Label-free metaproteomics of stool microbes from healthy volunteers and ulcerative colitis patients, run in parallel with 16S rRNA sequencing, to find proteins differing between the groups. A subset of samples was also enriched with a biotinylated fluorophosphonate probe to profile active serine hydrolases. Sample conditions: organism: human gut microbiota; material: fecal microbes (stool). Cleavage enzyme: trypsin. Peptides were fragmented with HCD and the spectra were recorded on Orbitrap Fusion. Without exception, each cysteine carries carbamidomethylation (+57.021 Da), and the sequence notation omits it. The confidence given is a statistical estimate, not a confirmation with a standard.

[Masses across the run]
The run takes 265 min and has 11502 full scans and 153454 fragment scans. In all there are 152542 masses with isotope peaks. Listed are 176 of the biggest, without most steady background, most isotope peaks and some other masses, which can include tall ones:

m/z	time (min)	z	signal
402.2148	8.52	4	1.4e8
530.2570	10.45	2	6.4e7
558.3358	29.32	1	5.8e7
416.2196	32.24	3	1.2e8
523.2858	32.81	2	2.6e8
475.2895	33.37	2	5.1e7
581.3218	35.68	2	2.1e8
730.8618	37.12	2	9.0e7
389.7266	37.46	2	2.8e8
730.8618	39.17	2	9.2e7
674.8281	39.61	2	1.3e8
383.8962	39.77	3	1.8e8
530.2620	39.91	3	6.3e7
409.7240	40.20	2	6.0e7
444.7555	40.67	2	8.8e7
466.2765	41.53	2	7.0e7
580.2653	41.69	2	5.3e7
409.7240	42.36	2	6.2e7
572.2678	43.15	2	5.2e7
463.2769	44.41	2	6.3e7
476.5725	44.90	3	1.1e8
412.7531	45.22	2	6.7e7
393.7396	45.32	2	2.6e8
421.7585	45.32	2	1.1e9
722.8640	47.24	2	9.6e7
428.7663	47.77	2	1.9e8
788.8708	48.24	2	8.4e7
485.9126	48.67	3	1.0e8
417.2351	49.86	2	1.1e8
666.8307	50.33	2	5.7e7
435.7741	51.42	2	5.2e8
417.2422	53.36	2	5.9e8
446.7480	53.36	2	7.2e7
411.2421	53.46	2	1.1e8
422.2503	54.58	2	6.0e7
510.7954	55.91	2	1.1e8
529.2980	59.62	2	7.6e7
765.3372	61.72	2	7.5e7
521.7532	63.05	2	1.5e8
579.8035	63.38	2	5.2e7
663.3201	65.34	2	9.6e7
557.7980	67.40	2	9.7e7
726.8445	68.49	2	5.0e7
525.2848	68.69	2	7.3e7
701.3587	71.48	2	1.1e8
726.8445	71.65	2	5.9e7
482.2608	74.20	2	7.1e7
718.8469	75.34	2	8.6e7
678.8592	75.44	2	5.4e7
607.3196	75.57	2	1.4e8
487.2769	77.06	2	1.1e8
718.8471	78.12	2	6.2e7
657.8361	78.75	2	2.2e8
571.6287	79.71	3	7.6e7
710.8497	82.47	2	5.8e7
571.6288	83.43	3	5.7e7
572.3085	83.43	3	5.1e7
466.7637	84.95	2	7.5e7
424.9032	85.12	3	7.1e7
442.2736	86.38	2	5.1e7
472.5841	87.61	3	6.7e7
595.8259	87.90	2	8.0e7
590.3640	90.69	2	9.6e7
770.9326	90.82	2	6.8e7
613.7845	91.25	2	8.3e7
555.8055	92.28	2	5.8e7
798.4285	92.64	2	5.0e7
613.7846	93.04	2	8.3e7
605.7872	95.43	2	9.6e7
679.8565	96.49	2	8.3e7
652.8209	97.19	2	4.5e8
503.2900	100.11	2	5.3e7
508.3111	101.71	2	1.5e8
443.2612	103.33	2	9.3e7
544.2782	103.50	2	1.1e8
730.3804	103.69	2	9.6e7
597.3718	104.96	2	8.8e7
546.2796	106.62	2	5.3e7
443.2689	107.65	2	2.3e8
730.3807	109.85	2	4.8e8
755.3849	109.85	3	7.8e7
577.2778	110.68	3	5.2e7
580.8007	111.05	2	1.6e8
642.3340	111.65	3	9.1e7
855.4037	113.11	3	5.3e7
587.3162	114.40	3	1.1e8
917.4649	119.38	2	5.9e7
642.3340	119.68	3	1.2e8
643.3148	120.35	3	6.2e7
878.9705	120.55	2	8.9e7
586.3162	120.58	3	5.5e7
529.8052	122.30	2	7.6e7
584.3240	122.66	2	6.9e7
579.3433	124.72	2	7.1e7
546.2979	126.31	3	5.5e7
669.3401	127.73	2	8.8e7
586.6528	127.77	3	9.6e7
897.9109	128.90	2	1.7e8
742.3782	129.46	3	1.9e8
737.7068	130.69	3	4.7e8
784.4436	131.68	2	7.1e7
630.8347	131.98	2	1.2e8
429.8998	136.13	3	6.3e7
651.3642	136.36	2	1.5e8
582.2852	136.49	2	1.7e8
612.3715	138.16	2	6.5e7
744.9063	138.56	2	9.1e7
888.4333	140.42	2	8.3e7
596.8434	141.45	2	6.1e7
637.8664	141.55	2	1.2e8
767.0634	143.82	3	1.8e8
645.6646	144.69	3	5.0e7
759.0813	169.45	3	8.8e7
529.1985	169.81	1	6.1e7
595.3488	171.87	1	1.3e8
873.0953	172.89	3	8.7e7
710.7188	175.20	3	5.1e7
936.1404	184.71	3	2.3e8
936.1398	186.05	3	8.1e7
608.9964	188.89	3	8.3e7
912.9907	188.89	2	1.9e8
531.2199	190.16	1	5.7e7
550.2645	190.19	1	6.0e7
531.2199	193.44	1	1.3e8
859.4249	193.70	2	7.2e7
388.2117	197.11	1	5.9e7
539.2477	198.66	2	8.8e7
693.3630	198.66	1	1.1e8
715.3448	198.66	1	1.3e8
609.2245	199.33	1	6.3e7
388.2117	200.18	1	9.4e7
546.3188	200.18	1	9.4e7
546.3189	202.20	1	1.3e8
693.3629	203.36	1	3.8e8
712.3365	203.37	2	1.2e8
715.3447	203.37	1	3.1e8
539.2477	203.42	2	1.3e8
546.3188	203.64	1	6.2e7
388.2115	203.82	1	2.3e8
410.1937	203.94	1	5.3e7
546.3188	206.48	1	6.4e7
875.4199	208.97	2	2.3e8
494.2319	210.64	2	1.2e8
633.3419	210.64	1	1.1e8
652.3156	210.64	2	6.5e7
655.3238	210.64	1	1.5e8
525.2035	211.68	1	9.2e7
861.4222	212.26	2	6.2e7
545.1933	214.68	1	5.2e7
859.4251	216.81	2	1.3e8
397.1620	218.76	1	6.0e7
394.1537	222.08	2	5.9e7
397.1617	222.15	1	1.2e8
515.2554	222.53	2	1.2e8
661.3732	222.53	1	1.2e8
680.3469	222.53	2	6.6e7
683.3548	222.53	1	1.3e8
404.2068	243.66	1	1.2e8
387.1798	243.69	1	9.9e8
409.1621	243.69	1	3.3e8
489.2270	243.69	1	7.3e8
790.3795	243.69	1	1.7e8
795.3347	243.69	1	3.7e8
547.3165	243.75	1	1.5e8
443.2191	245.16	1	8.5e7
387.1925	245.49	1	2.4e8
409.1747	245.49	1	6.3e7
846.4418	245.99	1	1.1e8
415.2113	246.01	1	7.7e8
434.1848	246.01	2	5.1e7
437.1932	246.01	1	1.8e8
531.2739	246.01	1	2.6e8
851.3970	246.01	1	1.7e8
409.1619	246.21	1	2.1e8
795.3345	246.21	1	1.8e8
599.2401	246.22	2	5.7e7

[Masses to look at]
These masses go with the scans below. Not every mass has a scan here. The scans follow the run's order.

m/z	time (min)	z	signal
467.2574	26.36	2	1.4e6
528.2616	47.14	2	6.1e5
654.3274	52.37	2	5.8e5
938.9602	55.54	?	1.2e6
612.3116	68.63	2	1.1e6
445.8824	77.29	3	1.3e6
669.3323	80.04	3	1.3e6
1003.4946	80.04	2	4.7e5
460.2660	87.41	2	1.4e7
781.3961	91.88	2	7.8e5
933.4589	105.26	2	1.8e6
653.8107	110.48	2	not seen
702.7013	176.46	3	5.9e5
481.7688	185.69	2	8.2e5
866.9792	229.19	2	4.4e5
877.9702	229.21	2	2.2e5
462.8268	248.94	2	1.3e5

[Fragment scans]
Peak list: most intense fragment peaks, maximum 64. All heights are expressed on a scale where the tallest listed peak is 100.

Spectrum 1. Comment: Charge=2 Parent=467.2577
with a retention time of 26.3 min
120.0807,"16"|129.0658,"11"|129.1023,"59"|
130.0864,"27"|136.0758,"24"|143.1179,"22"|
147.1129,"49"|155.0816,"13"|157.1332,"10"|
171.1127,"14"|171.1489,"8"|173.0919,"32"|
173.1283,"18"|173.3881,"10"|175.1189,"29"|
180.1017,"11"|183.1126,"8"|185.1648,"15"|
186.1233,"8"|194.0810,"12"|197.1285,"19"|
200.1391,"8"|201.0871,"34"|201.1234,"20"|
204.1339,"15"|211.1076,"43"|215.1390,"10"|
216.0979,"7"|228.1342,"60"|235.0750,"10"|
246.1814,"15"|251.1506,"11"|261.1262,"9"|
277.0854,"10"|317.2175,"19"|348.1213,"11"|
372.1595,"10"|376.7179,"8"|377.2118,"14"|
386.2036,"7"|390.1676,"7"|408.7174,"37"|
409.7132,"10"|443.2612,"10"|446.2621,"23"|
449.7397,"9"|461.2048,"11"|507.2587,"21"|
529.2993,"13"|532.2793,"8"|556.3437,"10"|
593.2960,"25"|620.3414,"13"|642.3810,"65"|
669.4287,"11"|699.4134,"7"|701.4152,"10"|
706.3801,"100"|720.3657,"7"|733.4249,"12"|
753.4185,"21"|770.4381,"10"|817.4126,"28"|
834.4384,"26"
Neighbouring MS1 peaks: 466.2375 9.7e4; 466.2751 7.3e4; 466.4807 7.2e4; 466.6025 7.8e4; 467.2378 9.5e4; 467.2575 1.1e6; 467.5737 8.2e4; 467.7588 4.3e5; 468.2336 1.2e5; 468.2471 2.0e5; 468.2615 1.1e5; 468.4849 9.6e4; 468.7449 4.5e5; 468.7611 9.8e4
Fragment matches:
* 147.1129 = y1 +K
* 246.1814 = y2 +V
* 317.2175 = y3 +A
* 446.2621 = y4 +E
* 593.2960 = y5 +M(+15.99)
* 706.3801 = y6 +L
* 834.4384 = y7 +Q
* 228.1342 = b2 +VQ
* 129.1023 = y1-H2O
* 130.0864 = y1-NH3
* 529.2993 = y5-CH4SO
* 642.3810 = y6-CH4SO
* 770.4381 = y7-CH4SO
* 817.4126 = y7-NH3
* 408.7174 = y7-H2O^2+
* 211.1076 = b2-NH3
* 200.1391 = a2
* 348.1213 = int(M(+15.99)EA)
* 372.1595 = int(LM(+15.99)E-H2O)
* 390.1676 = int(LM(+15.99)E)
* 461.2048 = int(LM(+15.99)EA)
Candidates:
1. VQLM(+15.99)EAVK, probability 99%

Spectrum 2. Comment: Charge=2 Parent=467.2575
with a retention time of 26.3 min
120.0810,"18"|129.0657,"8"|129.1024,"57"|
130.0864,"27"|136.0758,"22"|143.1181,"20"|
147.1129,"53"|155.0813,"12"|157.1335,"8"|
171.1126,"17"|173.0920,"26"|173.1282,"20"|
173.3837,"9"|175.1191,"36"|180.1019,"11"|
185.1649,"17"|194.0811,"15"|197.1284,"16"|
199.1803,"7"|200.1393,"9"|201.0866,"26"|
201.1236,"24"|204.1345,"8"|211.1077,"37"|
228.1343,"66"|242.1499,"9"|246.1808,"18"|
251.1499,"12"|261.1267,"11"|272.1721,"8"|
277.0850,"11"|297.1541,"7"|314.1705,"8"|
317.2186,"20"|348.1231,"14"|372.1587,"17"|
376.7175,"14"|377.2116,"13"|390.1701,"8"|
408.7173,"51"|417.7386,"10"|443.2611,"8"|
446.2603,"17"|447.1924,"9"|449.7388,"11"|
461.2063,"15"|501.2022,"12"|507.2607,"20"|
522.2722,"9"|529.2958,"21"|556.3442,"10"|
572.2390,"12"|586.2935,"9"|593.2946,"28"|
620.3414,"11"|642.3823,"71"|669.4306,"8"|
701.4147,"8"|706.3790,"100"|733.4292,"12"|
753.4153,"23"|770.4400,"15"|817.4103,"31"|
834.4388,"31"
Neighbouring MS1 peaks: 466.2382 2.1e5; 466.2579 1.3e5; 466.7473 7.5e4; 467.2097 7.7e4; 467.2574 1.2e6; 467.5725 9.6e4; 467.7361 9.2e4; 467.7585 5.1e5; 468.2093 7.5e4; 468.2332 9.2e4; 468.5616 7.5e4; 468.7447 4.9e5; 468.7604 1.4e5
The same precursor as scan 1 and at about the same time. The peaks in common include that scan's b2, y1, y2, y3, y4, y5, y6 and y7.
Fragment matches:
* 147.1129 = y1 +K
* 246.1808 = y2 +V
* 317.2186 = y3 +A
* 446.2603 = y4 +E
* 593.2946 = y5 +M(+15.99)
* 297.1541 = y5^2+
* 706.3790 = y6 +L
* 834.4388 = y7 +Q
* 228.1343 = b2 +VQ
* 129.1024 = y1-H2O
* 130.0864 = y1-NH3
* 529.2958 = y5-CH4SO
* 642.3823 = y6-CH4SO
* 770.4400 = y7-CH4SO
* 817.4103 = y7-NH3
* 408.7173 = y7-H2O^2+
* 211.1077 = b2-NH3
* 200.1393 = a2
* 348.1231 = int(M(+15.99)EA)
* 372.1587 = int(LM(+15.99)E-H2O)
* 390.1701 = int(LM(+15.99)E)
* 447.1924 = int(M(+15.99)EAV)
* 461.2063 = int(LM(+15.99)EA)
Candidates:
1. VQLM(+15.99)EAVK, probability 99%

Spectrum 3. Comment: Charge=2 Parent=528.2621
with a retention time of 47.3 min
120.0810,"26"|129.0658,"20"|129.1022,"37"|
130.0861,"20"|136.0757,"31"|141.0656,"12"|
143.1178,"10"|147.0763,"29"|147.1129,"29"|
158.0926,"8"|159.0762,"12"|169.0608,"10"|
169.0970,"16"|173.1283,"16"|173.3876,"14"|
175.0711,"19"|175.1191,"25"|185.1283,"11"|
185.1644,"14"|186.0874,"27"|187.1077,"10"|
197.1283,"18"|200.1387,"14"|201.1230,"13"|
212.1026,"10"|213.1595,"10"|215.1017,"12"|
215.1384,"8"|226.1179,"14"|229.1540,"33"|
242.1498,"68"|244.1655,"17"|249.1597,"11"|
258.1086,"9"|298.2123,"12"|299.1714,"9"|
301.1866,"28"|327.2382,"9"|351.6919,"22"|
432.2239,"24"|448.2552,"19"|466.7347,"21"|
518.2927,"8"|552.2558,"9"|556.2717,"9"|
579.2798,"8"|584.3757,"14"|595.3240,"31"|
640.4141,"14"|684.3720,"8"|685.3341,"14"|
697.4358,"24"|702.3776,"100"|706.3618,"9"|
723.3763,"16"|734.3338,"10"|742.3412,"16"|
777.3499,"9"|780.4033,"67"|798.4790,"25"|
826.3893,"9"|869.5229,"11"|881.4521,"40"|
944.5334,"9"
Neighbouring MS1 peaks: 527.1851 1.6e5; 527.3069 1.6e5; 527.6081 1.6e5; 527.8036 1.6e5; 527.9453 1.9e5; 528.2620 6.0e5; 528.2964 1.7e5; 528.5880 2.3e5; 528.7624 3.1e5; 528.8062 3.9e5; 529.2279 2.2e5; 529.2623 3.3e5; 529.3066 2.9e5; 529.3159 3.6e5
Fragment matches:
* 147.1129 = y1 +K
* 244.1655 = y2 +P
* 301.1866 = y3 +G
* 448.2552 = y4 +F
* 595.3240 = y5 +F
* 723.3763 = y6 +Q
* 780.4033 = y7 +G
* 881.4521 = y8 +T
* 175.0711 = b2 +SS
* 129.1022 = y1-H2O
* 130.0861 = y1-NH3
* 706.3618 = y6-NH3
* 432.2239 = y8-H2O^2+
* 258.1086 = b3-H2O
* 147.0763 = a2
* 120.0810 = immonium F
Candidates:
1. SSTGQFFGPK, probability 99%

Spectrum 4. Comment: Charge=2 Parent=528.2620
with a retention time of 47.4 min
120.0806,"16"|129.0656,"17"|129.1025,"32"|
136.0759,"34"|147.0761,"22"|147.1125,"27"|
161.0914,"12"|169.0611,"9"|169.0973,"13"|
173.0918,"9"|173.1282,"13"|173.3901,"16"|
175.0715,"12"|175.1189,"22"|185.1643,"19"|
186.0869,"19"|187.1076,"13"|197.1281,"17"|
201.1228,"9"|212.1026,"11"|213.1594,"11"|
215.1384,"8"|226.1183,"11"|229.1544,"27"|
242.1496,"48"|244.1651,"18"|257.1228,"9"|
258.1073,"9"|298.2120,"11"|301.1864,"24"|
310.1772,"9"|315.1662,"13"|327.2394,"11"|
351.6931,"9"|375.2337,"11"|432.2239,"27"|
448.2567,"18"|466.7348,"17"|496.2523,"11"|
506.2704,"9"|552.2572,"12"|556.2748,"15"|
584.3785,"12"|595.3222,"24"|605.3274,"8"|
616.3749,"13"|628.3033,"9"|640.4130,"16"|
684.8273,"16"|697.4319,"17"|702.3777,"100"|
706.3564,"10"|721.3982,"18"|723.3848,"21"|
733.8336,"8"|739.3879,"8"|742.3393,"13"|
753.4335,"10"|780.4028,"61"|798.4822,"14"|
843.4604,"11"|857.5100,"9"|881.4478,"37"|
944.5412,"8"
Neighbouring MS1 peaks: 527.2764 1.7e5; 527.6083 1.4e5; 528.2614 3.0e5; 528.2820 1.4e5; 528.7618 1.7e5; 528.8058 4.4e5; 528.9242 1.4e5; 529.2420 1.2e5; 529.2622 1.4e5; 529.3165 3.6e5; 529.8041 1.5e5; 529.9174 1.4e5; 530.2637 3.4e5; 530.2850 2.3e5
Same precursor as scan 3 and at about the same time. Recurring here: scan 3's y1, y2, y3, y4, y5, y6, y7 and y8.
Fragment matches:
* 147.1125 = y1 +K
* 244.1651 = y2 +P
* 301.1864 = y3 +G
* 448.2567 = y4 +F
* 595.3222 = y5 +F
* 723.3848 = y6 +Q
* 780.4028 = y7 +G
* 881.4478 = y8 +T
* 175.0715 = b2 +SS
* 129.1025 = y1-H2O
* 706.3564 = y6-NH3
* 432.2239 = y8-H2O^2+
* 258.1073 = b3-H2O
* 147.0761 = a2
* 120.0806 = immonium F
Candidates:
1. SSTGQFFGPK, probability 99%

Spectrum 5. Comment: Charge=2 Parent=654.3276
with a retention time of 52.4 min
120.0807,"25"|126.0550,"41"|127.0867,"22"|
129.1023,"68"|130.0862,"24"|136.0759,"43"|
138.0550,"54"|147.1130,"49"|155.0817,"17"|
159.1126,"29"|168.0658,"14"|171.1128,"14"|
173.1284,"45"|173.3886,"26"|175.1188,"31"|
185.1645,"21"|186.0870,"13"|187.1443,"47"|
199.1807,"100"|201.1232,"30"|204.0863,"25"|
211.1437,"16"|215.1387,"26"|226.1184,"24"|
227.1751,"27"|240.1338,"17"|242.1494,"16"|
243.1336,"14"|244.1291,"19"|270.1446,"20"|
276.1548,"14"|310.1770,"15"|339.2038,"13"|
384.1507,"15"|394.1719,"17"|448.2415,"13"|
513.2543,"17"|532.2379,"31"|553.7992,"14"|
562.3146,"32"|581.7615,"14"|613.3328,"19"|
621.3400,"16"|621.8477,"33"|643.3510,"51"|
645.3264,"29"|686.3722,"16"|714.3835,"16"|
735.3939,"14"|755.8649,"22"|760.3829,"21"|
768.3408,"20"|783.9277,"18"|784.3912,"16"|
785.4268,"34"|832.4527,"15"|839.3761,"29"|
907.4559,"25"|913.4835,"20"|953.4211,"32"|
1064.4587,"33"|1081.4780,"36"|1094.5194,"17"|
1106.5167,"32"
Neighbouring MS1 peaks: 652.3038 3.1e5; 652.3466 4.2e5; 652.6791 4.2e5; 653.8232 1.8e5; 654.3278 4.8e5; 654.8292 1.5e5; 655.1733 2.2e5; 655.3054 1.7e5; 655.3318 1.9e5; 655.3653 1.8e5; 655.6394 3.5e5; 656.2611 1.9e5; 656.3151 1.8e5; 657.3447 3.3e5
Fragment matches:
* 147.1130 = y1 +K
* 276.1548 = y2 +E
* 768.3408 = y6
* 839.3761 = y7 +A
* 953.4211 = y8 +N
* 1081.4780 = y9 +Q
* 227.1751 = b2 +LI
* 129.1023 = y1-H2O
* 130.0862 = y1-NH3
* 1064.4587 = y9-NH3
* 532.2379 = y9-H2O^2+
* 199.1807 = a2
* 645.3264 = precursor-H2O^2+
* 136.0759 = immonium Y
Candidates:
1. LIQNADYDVEK, probability 99%

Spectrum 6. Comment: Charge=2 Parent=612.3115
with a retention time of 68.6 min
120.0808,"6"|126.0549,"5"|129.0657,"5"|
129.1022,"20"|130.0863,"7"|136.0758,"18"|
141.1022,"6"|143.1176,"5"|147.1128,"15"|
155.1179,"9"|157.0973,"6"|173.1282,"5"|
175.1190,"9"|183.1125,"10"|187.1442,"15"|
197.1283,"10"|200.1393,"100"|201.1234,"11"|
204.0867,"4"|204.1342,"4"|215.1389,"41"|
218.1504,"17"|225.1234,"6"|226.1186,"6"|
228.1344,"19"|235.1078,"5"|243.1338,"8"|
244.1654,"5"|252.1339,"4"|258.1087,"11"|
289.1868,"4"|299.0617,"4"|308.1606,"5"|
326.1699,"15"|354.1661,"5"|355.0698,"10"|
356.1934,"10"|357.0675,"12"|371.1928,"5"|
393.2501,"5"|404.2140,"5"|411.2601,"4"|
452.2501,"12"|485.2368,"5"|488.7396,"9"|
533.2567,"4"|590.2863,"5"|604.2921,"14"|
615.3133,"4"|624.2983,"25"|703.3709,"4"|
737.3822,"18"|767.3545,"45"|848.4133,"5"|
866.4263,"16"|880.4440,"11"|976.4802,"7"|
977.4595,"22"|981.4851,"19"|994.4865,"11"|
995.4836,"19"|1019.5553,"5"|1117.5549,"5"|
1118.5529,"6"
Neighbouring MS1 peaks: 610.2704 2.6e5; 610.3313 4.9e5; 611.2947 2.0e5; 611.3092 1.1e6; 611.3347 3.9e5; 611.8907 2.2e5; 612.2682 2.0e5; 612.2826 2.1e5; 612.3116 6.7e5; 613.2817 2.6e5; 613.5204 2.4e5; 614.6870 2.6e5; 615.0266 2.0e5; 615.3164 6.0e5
Fragment matches:
* 147.1128 = y1 +K
* 218.1504 = y2 +A
* 404.2140 = y4 +AD
* 533.2567 = y5 +E
* 604.2921 = y6 +A
* 767.3545 = y7 +Y
* 880.4440 = y8 +I
* 981.4851 = y9 +T
* 243.1338 = b2 +EI
* 129.1022 = y1-H2O
* 130.0863 = y1-NH3
* 200.1393 = y2-H2O
* 201.1234 = y2-NH3
* 225.1234 = b2-H2O
* 326.1699 = b3-H2O
* 215.1389 = a2
* 258.1087 = int(ADA)
* 136.0758 = immonium Y
Candidates:
1. EITIYAEADAK, probability 99%

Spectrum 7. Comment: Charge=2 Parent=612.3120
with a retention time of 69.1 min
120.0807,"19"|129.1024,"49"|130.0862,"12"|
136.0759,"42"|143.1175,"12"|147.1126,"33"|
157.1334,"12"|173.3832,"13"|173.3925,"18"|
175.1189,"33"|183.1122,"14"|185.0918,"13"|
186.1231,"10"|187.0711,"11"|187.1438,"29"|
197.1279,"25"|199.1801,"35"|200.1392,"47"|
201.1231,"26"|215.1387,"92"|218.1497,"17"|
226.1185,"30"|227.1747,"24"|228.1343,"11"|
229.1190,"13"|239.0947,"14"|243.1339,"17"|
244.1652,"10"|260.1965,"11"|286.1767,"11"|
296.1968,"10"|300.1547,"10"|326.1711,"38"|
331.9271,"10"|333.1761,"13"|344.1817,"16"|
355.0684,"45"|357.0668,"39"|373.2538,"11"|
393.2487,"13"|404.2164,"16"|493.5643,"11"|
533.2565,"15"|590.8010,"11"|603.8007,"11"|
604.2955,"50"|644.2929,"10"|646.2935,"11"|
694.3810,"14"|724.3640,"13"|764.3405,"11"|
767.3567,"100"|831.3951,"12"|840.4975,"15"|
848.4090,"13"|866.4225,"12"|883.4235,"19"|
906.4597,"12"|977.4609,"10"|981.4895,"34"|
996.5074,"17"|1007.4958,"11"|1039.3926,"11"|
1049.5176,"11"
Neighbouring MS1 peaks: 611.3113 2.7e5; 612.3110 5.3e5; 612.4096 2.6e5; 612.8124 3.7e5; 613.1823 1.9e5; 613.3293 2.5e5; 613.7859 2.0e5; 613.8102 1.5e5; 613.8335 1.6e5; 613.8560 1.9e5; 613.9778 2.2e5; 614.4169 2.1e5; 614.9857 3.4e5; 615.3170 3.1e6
The same precursor as scan 6 and at about the same time. The peaks in common include that scan's b2, y1, y2, y4, y5, y6, y7 and y9.
Fragment matches:
* 147.1126 = y1 +K
* 218.1497 = y2 +A
* 333.1761 = y3 +D
* 404.2164 = y4 +A
* 533.2565 = y5 +E
* 604.2955 = y6 +A
* 767.3567 = y7 +Y
* 981.4895 = y9 +TI
* 243.1339 = b2 +EI
* 344.1817 = b3 +T
* 129.1024 = y1-H2O
* 130.0862 = y1-NH3
* 200.1392 = y2-H2O
* 201.1231 = y2-NH3
* 326.1711 = b3-H2O
* 215.1387 = a2
* 603.8007 = precursor-NH3^2+
* 136.0759 = immonium Y
Candidates:
1. EITIYAEADAK, probability 99%

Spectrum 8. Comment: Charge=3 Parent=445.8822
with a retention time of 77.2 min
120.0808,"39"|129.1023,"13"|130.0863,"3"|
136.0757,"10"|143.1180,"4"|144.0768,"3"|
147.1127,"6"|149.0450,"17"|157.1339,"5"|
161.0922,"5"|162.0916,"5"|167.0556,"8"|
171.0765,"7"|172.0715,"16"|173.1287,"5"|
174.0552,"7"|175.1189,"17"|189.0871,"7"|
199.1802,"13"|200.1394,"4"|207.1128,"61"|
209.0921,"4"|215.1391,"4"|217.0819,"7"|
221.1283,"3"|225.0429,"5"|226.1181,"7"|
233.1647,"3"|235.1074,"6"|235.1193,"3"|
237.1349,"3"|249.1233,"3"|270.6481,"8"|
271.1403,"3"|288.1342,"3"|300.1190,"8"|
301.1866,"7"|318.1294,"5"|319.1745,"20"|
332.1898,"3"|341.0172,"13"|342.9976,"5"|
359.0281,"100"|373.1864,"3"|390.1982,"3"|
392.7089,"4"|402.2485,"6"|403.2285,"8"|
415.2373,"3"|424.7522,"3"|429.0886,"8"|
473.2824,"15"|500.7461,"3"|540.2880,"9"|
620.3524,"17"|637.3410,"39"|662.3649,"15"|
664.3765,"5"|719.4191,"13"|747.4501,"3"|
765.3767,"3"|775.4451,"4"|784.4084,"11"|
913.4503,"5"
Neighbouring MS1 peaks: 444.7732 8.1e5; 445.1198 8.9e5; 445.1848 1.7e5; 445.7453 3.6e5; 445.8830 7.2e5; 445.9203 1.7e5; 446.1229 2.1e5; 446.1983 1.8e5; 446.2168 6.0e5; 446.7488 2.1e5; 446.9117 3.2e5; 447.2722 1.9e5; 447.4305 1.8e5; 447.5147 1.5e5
Fragment matches:
* 175.1189 = y1 +R
* 403.2285 = y3 +VE
* 540.2880 = y4 +H
* 270.6481 = y4^2+
* 637.3410 = y5 +P
* 319.1745 = y5^2+
* 784.4084 = y6 +F
* 392.7089 = y6^2+
* 913.4503 = y7 +E
* 500.7461 = y8^2+ +S
* 235.1074 = b2 +SF
* 207.1128 = a2
* 300.1190 = int(TSE-H2O)
* 318.1294 = int(TSE)
* 120.0808 = immonium F
Candidates:
1. SFTSEFPHVER, probability 99%

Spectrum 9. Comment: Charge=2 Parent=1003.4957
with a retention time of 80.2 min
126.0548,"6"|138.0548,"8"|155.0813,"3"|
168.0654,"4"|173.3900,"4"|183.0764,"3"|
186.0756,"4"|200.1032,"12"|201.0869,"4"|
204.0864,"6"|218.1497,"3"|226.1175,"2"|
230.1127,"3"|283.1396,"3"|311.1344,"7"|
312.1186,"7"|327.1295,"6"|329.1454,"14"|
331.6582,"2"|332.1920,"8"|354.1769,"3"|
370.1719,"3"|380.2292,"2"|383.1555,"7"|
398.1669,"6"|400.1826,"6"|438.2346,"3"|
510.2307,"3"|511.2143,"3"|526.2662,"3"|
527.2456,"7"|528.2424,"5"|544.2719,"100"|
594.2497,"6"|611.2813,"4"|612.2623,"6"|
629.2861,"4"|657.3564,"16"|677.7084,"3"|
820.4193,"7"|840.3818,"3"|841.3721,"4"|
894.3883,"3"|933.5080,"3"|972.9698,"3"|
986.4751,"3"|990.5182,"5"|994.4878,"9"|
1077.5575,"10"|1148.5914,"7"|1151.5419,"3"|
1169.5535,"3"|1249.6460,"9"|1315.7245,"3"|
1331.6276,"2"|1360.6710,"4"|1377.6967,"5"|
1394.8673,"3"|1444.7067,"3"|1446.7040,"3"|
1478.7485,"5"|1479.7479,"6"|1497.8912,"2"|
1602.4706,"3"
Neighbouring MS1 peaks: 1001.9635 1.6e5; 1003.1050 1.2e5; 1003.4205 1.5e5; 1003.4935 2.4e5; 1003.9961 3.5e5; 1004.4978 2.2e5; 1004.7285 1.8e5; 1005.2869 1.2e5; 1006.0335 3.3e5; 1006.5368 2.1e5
Fragment matches:
* 218.1497 = y2 +AK
* 332.1920 = y3 +N
* 544.2719 = y5 +PD
* 657.3564 = y6 +I
* 820.4193 = y7 +Y
* 933.5080 = y8 +L
* 990.5182 = y9 +G
* 1077.5575 = y10 +S
* 1148.5914 = y11 +A
* 1249.6460 = y12 +T
* 1377.6967 = y13 +Q
* 1478.7485 = y14 +T
* 200.1032 = b2 +QA
* 329.1454 = b3 +E
* 400.1826 = b4 +A
* 528.2424 = b5 +Q
* 629.2861 = b6 +T
* 526.2662 = y5-H2O
* 527.2456 = y5-NH3
* 1360.6710 = y13-NH3
* 183.0764 = b2-NH3
* 311.1344 = b3-H2O
* 312.1186 = b3-NH3
* 383.1555 = b4-NH3
* 510.2307 = b5-H2O
* 511.2143 = b5-NH3
* 611.2813 = b6-H2O
* 612.2623 = b6-NH3
* 840.3818 = b8-H2O
* 841.3721 = b8-NH3
* 1169.5535 = b12-NH3
* 1331.6276 = b13-H2O
* 1444.7067 = b14-H2O
* 994.4878 = precursor-H2O^2+
* 201.0869 = int(AE)
* 230.1127 = int(QT)
* 327.1295 = int(PDN)
* 398.1669 = int(PDNA)
* 1479.7479 = y14 M+1
Candidates:
1. QAEAQTQTASGLYIPDNAK, probability 99%

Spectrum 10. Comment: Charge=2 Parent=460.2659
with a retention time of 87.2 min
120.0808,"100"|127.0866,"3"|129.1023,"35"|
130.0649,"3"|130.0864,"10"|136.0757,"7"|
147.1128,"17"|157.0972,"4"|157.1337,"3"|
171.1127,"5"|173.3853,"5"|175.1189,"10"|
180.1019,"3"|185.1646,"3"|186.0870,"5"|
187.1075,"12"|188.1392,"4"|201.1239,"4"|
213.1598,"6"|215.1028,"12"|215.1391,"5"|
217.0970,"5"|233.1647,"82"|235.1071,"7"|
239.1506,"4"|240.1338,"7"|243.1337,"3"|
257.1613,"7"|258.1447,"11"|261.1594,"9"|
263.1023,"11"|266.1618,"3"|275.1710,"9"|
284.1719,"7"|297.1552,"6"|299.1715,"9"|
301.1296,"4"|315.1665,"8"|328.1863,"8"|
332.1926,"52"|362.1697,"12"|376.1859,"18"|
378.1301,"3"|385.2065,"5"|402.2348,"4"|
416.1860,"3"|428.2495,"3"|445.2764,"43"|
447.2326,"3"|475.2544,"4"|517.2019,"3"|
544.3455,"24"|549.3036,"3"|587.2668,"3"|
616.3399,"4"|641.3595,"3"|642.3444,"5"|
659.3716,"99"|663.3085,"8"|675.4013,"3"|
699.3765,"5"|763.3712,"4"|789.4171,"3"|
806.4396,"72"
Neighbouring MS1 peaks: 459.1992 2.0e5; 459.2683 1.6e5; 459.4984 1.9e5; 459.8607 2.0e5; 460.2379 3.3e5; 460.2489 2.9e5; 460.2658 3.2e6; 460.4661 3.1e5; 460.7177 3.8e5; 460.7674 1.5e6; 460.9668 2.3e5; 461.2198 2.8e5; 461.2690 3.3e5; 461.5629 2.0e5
Fragment matches:
* 147.1128 = y1 +K
* 275.1710 = y2 +Q
* 332.1926 = y3 +G
* 445.2764 = y4 +L
* 544.3455 = y5 +V
* 659.3716 = y6 +D
* 806.4396 = y7 +F
* 261.1594 = b2 +IF
* 376.1859 = b3 +D
* 475.2544 = b4 +V
* 129.1023 = y1-H2O
* 130.0864 = y1-NH3
* 257.1613 = y2-H2O
* 258.1447 = y2-NH3
* 315.1665 = y3-NH3
* 428.2495 = y4-NH3
* 641.3595 = y6-H2O
* 642.3444 = y6-NH3
* 789.4171 = y7-NH3
* 233.1647 = a2
* 171.1127 = int(LG)
* 185.1646 = int(VL-CO)
* 186.0870 = int(GQ)
* 187.1075 = int(DV-CO)
* 213.1598 = int(VL)
* 215.1028 = int(DV)
* 235.1071 = int(FD-CO)
* 263.1023 = int(FD)
* 299.1715 = int(LGQ)
* 328.1863 = int(DVL)
* 362.1697 = int(FDV)
* 385.2065 = int(DVLG)
* 120.0808 = immonium F
Candidates:
1. IFDVLGQK, probability 98%

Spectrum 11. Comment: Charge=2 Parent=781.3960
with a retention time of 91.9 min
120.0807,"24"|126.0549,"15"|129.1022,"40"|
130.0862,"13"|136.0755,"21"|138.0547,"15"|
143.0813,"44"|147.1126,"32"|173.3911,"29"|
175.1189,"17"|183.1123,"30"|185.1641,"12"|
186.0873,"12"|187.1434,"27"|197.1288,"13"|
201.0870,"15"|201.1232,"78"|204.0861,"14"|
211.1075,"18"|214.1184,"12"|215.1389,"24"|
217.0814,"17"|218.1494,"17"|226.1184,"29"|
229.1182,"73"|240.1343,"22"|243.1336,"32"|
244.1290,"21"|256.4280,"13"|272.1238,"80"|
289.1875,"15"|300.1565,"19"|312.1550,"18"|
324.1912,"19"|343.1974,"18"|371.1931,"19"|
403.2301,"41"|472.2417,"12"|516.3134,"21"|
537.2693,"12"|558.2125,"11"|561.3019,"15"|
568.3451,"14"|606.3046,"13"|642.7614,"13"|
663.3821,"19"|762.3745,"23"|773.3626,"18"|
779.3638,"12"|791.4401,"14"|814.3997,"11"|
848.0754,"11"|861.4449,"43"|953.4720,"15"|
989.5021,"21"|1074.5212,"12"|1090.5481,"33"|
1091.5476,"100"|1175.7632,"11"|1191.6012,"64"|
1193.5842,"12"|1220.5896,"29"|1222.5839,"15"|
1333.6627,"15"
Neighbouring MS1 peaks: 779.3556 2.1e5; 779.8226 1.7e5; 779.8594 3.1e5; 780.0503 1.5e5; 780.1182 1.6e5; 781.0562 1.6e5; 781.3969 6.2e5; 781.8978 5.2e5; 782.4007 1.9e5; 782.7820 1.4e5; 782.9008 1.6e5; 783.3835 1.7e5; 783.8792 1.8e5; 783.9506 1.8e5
Fragment matches:
* 147.1126 = y1 +K
* 218.1494 = y2 +A
* 289.1875 = y3 +A
* 403.2301 = y4 +N
* 516.3134 = y5 +I
* 663.3821 = y6 +F
* 791.4401 = y7 +Q
* 1091.5476 = y10 +GNE
* 1220.5896 = y11 +E
* 1333.6627 = y12 +L
* 229.1182 = b2 +EV
* 129.1022 = y1-H2O
* 130.0862 = y1-NH3
* 1074.5212 = y10-NH3
* 537.2693 = y10-H2O^2+
* 211.1075 = b2-H2O
* 324.1912 = b3-H2O
* 201.1232 = a2
* 300.1565 = int(LEG)
* 120.0807 = immonium F
Candidates:
1. EVLEGNEQFINAAK, probability 99%

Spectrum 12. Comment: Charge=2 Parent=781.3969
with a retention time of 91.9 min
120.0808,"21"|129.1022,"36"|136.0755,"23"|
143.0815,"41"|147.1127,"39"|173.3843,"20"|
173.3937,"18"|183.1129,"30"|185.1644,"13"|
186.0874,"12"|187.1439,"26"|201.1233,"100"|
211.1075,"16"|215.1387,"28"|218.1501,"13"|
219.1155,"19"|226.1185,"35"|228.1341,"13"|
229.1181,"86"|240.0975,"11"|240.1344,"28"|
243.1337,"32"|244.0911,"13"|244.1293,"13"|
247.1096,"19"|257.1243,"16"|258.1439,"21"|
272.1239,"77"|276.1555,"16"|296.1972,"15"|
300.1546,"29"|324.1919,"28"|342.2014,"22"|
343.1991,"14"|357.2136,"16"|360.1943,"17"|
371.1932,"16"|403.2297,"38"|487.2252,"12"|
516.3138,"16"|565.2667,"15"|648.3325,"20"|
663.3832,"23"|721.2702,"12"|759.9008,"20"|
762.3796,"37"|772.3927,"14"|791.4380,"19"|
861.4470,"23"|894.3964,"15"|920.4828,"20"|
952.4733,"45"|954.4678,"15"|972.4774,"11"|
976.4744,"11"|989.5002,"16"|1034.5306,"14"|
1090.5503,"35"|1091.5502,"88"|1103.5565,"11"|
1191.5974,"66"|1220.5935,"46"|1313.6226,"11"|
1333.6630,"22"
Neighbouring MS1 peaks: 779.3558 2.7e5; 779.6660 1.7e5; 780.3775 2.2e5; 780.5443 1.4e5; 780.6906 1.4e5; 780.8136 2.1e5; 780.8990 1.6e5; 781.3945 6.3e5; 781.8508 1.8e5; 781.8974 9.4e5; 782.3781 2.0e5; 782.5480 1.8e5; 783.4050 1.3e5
Same precursor as scan 11 and at about the same time. The peaks in common include that scan's y2, y4, y5, y6, y7, y10, y11 and y12.
Fragment matches:
* 147.1127 = y1 +K
* 218.1501 = y2 +A
* 403.2297 = y4 +NA
* 516.3138 = y5 +I
* 663.3832 = y6 +F
* 791.4380 = y7 +Q
* 920.4828 = y8 +E
* 1034.5306 = y9 +N
* 1091.5502 = y10 +G
* 1220.5935 = y11 +E
* 1333.6630 = y12 +L
* 229.1181 = b2 +EV
* 342.2014 = b3 +L
* 129.1022 = y1-H2O
* 211.1075 = b2-H2O
* 324.1919 = b3-H2O
* 201.1233 = a2
* 772.3927 = precursor-H2O^2+
* 257.1243 = int(NAA)
* 300.1546 = int(LEG)
* 120.0808 = immonium F
Candidates:
1. EVLEGNEQFINAAK, probability 99%

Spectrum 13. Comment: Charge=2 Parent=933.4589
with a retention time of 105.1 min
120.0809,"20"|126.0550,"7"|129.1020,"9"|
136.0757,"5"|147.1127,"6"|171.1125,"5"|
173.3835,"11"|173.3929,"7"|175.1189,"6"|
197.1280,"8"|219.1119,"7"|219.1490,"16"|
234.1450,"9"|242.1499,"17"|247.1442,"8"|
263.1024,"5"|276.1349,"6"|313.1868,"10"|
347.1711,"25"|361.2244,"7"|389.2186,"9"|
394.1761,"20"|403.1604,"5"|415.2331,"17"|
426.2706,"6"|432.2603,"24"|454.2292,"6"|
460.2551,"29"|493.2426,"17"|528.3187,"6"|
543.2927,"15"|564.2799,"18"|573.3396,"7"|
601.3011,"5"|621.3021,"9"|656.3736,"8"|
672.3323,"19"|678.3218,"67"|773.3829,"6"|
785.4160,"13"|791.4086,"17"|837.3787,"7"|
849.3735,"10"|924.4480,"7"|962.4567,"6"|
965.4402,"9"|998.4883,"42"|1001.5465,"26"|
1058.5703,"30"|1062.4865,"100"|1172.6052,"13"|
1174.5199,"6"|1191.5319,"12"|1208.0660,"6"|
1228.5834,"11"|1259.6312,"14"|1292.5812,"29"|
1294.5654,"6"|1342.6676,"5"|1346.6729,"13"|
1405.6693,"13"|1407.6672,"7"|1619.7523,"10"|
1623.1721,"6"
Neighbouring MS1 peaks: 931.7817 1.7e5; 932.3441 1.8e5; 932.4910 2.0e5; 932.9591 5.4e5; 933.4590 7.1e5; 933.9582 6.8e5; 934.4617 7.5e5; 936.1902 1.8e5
Fragment matches:
* 147.1127 = y1 +K
* 234.1450 = y2 +S
* 394.1761 = y3 +C
* 493.2426 = y4 +V
* 621.3021 = y5 +Q
* 678.3218 = y6 +G
* 791.4086 = y7 +L
* 1001.5465 = y9 +PL
* 1058.5703 = y10 +G
* 1172.6052 = y11 +N
* 1259.6312 = y12 +S
* 1346.6729 = y13 +S
* 1619.7523 = y16 +DGT
* 247.1442 = b2 +VF
* 129.1020 = y1-H2O
* 1228.5834 = b13-NH3
* 219.1490 = a2
* 924.4480 = precursor-H2O^2+
* 120.0809 = immonium F
Candidates:
1. VFDGTSSNGPLLGQVCSK, probability 99%

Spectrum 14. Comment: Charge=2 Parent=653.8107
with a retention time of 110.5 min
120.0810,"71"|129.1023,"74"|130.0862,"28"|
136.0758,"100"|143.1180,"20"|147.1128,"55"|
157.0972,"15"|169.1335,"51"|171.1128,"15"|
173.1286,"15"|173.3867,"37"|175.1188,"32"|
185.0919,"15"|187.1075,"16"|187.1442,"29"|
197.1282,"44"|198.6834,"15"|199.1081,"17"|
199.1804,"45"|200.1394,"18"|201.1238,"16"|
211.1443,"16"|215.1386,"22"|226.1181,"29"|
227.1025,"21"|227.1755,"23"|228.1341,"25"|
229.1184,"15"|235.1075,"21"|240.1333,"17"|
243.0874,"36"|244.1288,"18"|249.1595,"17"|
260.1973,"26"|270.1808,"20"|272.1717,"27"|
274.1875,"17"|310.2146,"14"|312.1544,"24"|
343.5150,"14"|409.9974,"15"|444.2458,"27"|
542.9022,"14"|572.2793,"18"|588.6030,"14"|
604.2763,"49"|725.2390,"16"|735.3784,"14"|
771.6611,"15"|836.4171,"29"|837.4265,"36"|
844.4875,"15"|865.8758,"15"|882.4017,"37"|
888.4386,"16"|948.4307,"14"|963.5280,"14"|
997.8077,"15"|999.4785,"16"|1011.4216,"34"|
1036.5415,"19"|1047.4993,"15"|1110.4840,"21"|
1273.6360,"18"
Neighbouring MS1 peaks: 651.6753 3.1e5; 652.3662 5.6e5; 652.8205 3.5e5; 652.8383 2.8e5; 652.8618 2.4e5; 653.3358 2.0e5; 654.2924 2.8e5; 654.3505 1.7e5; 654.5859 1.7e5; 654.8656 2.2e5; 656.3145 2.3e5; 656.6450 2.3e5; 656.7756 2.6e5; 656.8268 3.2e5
Fragment matches: no ion series assigned
Candidates: none found

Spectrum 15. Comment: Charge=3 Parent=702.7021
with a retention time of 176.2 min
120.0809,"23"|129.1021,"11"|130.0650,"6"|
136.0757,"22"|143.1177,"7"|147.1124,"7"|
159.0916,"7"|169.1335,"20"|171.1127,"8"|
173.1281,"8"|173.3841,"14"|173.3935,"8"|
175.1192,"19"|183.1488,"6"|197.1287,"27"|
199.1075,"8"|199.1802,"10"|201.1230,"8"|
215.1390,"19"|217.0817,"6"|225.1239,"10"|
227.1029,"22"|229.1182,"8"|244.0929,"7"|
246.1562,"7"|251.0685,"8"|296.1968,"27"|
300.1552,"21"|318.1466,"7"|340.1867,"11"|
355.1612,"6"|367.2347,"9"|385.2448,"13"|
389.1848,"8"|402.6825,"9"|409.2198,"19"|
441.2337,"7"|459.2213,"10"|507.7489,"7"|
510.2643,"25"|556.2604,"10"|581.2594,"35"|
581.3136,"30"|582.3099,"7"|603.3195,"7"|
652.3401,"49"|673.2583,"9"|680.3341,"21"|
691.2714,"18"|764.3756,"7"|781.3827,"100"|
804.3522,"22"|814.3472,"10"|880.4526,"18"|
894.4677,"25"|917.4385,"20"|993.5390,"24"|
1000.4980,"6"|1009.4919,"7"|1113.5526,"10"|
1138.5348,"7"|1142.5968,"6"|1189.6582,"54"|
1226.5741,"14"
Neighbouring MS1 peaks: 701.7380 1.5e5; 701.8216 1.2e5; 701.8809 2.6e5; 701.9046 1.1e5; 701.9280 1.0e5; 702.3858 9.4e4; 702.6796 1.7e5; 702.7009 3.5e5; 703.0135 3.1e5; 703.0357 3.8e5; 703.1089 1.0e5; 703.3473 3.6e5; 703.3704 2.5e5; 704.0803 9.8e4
Fragment matches:
* 175.1192 = y1 +R
* 581.2594 = y4 +YQD
* 680.3341 = y5 +V
* 781.3827 = y6 +T
* 894.4677 = y7 +I
* 993.5390 = y8 +V
* 1189.6582 = y10 +PV
* 691.2714 = b7
* 804.3522 = b8 +I
* 917.4385 = b9 +I
* 1113.5526 = b11 +PV
* 673.2583 = b7-H2O
* 296.1968 = int(PVV)
* 318.1466 = int(GM(+15.99)I)
* 389.1848 = int(AGM(+15.99)I)
* 136.0757 = immonium Y
Candidates:
1. TADQAGM(+15.99)IIPVVITVYQDR, probability 99%

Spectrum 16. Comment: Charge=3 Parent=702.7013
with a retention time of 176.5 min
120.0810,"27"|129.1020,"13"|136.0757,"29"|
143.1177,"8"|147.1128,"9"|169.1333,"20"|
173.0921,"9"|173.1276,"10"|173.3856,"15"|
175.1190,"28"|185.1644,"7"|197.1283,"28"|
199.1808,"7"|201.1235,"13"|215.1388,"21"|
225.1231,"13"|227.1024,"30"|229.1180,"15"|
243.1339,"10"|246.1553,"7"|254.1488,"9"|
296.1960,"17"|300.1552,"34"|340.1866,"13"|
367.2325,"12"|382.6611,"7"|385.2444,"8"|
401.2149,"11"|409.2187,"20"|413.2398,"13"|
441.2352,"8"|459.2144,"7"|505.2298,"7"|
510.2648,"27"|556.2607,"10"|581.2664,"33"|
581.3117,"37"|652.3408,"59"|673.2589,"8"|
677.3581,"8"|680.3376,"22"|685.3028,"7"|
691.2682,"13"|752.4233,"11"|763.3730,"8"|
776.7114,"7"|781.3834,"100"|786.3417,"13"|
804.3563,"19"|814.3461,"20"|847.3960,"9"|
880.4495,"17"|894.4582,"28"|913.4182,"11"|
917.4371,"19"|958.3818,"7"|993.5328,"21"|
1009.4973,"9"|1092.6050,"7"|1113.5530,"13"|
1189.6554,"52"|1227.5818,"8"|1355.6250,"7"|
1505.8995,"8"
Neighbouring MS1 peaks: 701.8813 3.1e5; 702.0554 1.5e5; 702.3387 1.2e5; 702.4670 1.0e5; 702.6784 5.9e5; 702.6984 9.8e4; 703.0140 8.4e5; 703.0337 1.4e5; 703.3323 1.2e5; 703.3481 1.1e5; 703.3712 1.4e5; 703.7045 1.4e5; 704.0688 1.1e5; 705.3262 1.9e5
Same precursor as scan 15 and at about the same time. The peaks in common include that scan's b11, y1, y4, y5, y6, y7, y8 and y10.
Fragment matches:
* 175.1190 = y1 +R
* 581.2664 = y4 +YQD
* 680.3376 = y5 +V
* 781.3834 = y6 +T
* 894.4582 = y7 +I
* 993.5328 = y8 +V
* 1092.6050 = y9 +V
* 1189.6554 = y10 +P
* 173.0921 = b2 +TA
* 691.2682 = b7
* 804.3563 = b8 +I
* 917.4371 = b9 +I
* 1113.5530 = b11 +PV
* 763.3730 = y6-H2O
* 673.2589 = b7-H2O
* 786.3417 = b8-H2O
* 296.1960 = int(PVV)
* 136.0757 = immonium Y
Candidates:
1. TADQAGM(+15.99)IIPVVITVYQDR, probability 99%

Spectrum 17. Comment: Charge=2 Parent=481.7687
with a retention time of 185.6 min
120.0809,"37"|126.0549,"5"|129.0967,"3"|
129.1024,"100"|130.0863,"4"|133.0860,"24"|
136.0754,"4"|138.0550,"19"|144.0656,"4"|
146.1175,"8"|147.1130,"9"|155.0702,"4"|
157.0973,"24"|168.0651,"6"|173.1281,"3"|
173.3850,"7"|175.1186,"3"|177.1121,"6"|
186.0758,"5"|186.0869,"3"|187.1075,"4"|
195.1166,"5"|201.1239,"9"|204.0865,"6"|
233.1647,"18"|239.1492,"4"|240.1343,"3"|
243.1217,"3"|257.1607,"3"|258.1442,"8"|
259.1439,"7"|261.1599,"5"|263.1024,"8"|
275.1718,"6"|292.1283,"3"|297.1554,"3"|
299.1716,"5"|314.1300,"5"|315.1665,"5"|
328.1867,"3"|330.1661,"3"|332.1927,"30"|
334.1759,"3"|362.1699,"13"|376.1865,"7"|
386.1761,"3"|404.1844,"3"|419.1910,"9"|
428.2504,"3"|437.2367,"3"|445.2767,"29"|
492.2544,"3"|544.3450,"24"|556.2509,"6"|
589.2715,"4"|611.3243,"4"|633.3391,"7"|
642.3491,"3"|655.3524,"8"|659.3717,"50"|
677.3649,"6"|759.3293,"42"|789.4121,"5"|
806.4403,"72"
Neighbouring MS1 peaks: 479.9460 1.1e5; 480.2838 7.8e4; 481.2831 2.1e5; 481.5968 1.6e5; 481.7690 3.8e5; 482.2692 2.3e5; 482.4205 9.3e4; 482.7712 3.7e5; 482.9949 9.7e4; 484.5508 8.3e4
Compared with scan 10, the neutral mass is about 43.01 Da heavier. Shared peaks include scan 10's y1, y2, y3, y4, y5, y6 and y7. Moved by the same mass: scan 10's b3 to 419.1910.
Fragment matches:
* 147.1130 = y1 +K
* 275.1718 = y2 +Q
* 332.1927 = y3 +G
* 445.2767 = y4 +L
* 544.3450 = y5 +V
* 659.3717 = y6 +D
* 806.4403 = y7 +F
* 157.0973 = b1 +(+43.01)-I
* 419.1910 = b3 +FD
* 130.0863 = y1-NH3
* 257.1607 = y2-H2O
* 258.1442 = y2-NH3
* 315.1665 = y3-NH3
* 428.2504 = y4-NH3
* 642.3491 = y6-NH3
* 789.4121 = y7-NH3
* 129.1024 = a1
* 186.0869 = int(GQ)
* 263.1024 = int(FD)
* 299.1716 = int(LGQ)
* 328.1867 = int(DVL)
* 362.1699 = int(FDV)
* 120.0809 = immonium F
Candidates:
1. (+43.01)-IFDVLGQK, probability 85%

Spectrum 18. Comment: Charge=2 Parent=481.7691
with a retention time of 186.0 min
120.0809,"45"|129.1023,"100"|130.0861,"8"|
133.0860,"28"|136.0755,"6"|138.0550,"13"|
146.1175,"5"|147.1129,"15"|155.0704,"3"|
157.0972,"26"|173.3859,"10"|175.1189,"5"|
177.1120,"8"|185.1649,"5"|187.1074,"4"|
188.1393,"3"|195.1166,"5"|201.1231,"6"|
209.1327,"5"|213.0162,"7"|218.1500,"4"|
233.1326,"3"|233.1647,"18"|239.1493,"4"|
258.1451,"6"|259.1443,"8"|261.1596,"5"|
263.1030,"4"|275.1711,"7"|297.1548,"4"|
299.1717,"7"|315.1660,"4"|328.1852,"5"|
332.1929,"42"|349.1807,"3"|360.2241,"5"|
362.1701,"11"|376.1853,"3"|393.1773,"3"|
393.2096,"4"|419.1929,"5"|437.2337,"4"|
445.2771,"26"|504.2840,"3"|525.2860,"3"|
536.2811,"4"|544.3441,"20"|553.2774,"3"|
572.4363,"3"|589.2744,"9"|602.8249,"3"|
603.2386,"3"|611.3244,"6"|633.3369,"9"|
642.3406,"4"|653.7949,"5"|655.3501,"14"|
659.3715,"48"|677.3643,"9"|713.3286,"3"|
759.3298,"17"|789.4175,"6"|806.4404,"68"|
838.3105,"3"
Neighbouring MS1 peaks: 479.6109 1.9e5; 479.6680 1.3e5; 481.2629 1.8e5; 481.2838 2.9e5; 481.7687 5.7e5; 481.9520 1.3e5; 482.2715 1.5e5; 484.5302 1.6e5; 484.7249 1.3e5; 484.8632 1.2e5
The same precursor as scan 17 and at about the same time. Recurring here: that scan's b3, y1, y2, y3, y4, y5, y6 and y7.
Fragment matches:
* 147.1129 = y1 +K
* 275.1711 = y2 +Q
* 332.1929 = y3 +G
* 445.2771 = y4 +L
* 544.3441 = y5 +V
* 659.3715 = y6 +D
* 806.4404 = y7 +F
* 157.0972 = b1 +(+43.01)-I
* 419.1929 = b3 +FD
* 130.0861 = y1-NH3
* 258.1451 = y2-NH3
* 315.1660 = y3-NH3
* 642.3406 = y6-NH3
* 789.4175 = y7-NH3
* 129.1023 = a1
* 263.1030 = int(FD)
* 299.1717 = int(LGQ)
* 328.1852 = int(DVL)
* 362.1701 = int(FDV)
* 120.0809 = immonium F
Candidates:
1. (+43.01)-IFDVLGQK, probability 85%

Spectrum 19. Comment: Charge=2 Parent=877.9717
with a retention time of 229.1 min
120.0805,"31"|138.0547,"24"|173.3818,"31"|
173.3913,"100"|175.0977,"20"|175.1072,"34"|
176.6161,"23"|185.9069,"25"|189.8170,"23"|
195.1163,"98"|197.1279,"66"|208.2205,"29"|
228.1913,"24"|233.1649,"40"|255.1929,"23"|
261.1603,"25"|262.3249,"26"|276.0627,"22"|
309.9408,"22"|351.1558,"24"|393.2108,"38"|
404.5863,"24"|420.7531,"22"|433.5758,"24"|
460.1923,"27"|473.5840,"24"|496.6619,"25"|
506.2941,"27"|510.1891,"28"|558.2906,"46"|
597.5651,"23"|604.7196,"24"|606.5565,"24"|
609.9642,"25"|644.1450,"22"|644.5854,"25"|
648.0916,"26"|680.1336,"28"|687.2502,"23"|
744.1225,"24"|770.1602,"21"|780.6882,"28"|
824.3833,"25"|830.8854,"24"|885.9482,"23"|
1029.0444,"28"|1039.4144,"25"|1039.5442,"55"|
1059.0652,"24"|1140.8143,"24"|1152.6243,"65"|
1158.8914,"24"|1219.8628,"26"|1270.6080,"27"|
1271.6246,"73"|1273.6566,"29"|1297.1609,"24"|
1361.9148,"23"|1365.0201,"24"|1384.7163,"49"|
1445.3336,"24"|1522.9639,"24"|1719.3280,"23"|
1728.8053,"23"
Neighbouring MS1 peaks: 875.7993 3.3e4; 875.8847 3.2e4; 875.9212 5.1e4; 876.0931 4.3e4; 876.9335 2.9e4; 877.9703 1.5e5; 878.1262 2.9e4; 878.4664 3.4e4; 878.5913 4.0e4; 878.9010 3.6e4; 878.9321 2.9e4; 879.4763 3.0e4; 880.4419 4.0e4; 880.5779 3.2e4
Fragment matches:
* 175.1072 = y2 +VG
* 1039.5442 = y10
* 1152.6243 = y11 +L
* 261.1603 = b2 +LF
* 1271.6246 = b11
* 1384.7163 = b12 +I
* 233.1649 = a2
* 120.0805 = immonium F
Candidates:
1. LFDNILGYVVDIPVVG + a sodium ion in place of a proton (+21.982 Da) (site open), probability 40%

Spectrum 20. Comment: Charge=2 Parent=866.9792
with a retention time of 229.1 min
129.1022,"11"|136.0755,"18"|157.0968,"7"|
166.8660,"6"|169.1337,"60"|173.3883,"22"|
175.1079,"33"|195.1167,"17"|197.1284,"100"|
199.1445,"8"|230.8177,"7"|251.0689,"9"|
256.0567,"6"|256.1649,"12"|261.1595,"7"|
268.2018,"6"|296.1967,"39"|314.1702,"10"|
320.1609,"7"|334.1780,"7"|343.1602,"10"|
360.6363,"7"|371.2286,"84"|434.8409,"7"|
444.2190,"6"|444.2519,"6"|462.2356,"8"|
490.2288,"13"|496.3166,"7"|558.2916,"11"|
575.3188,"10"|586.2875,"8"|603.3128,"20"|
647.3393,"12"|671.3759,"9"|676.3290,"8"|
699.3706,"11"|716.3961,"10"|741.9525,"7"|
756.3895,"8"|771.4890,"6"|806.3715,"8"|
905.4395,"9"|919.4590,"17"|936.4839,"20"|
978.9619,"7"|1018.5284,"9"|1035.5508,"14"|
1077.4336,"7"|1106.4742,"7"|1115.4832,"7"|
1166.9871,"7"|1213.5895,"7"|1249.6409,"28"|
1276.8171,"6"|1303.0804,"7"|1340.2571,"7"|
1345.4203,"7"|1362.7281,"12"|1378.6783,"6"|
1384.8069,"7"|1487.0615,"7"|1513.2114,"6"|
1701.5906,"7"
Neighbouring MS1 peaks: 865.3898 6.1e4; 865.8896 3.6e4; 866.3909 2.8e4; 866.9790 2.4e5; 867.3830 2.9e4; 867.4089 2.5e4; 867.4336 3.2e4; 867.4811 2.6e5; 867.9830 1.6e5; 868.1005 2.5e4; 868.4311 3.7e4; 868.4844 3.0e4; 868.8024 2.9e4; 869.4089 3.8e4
Fragment matches:
* 175.1079 = y2 +VG
* 371.2286 = y4 +PV
* 261.1595 = b2 +LF
* 490.2288 = b4 +DN
* 603.3128 = b5 +I
* 716.3961 = b6 +L
* 936.4839 = b8 +GY
* 1035.5508 = b9 +V
* 1249.6409 = b11 +VD
* 1362.7281 = b12 +I
* 157.0968 = y2-H2O
* 256.1649 = y3-H2O
* 586.2875 = b5-NH3
* 699.3706 = b6-NH3
* 756.3895 = b7-NH3
* 919.4590 = b8-NH3
* 1018.5284 = b9-NH3
* 462.2356 = a4
* 575.3188 = a5
* 296.1967 = int(PVV)
* 314.1702 = int(VVD)
* 320.1609 = int(GYV)
* 334.1780 = int(LGY)
* 343.1602 = int(DNI)
* 136.0755 = immonium Y
Candidates:
1. LFDNILGYVVDIPVVG, probability 99%

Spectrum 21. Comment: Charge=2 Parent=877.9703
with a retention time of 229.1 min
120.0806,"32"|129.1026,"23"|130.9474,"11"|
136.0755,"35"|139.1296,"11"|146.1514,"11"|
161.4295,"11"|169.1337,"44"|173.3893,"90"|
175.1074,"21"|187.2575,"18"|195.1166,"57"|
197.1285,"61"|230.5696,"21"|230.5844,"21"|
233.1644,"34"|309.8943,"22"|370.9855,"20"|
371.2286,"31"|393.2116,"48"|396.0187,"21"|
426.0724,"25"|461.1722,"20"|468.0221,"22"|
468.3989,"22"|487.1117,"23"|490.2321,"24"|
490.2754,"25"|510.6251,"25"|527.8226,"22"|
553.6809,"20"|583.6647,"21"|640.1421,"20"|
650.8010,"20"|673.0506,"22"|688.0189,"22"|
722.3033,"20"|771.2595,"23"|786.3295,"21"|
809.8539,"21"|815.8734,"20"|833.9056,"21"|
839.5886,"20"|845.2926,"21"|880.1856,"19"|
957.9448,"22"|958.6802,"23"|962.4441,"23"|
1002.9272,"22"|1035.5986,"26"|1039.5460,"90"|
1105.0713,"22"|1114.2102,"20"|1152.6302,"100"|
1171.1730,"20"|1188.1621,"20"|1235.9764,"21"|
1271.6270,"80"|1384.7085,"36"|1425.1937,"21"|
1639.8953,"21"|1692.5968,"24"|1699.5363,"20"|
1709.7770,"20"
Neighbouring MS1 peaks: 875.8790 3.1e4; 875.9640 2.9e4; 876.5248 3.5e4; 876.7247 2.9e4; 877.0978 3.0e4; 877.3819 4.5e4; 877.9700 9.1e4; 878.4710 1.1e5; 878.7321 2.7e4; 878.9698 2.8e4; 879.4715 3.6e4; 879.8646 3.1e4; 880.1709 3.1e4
Fragment matches:
* 175.1074 = y2 +VG
* 371.2286 = y4 +PV
* 1039.5460 = y10
* 1152.6302 = y11 +L
* 490.2321 = b4
* 1271.6270 = b11
* 1384.7085 = b12 +I
* 233.1644 = a2
* 120.0806 = immonium F
* 136.0755 = immonium Y
Candidates:
1. LFDNILGYVVDIPVVG and a sodium ion in place of a proton (+21.982 Da), position not fixed by the fragments, probability 40%

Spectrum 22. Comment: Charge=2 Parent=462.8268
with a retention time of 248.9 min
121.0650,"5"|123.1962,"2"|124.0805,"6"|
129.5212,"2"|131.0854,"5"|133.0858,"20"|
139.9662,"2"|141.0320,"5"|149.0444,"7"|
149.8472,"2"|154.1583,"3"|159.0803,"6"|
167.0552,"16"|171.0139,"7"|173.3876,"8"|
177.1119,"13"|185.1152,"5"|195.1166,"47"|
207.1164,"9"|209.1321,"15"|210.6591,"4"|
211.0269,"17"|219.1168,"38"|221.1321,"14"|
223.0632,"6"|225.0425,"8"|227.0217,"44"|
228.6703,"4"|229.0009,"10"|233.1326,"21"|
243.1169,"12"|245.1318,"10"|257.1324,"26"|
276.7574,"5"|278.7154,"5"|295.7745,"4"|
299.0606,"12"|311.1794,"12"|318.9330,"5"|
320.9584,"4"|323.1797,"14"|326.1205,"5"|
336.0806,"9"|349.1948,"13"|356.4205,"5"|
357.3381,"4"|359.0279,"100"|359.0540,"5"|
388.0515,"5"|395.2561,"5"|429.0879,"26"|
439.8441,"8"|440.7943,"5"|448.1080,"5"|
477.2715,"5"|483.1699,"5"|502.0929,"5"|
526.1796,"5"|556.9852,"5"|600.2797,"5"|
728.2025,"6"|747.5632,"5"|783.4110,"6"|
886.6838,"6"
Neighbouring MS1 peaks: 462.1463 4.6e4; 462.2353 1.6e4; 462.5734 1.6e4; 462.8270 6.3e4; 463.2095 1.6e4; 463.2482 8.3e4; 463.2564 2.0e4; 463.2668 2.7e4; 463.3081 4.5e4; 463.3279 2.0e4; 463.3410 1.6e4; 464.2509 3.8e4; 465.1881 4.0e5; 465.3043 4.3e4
Fragment matches: no ion series assigned
Candidates: no confident match

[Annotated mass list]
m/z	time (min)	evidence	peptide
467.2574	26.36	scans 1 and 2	VQLM(+15.99)EAVK
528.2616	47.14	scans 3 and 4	SSTGQFFGPK
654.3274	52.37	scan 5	LIQNADYDVEK
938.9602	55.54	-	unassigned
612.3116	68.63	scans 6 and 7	EITIYAEADAK
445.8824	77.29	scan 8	SFTSEFPHVER
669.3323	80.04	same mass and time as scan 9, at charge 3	QAEAQTQTASGLYIPDNAK
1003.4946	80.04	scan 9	QAEAQTQTASGLYIPDNAK
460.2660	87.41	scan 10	IFDVLGQK
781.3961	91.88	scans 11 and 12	EVLEGNEQFINAAK
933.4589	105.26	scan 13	VFDGTSSNGPLLGQVCSK
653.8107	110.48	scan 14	unassigned
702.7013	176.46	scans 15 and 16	TADQAGM(+15.99)IIPVVITVYQDR
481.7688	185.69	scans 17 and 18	(+43.01)-IFDVLGQK
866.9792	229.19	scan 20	LFDNILGYVVDIPVVG
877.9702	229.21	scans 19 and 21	LFDNILGYVVDIPVVG with a sodium ion in place of a proton (+21.982 Da); the site is not settled (only a guess)
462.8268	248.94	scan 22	unassigned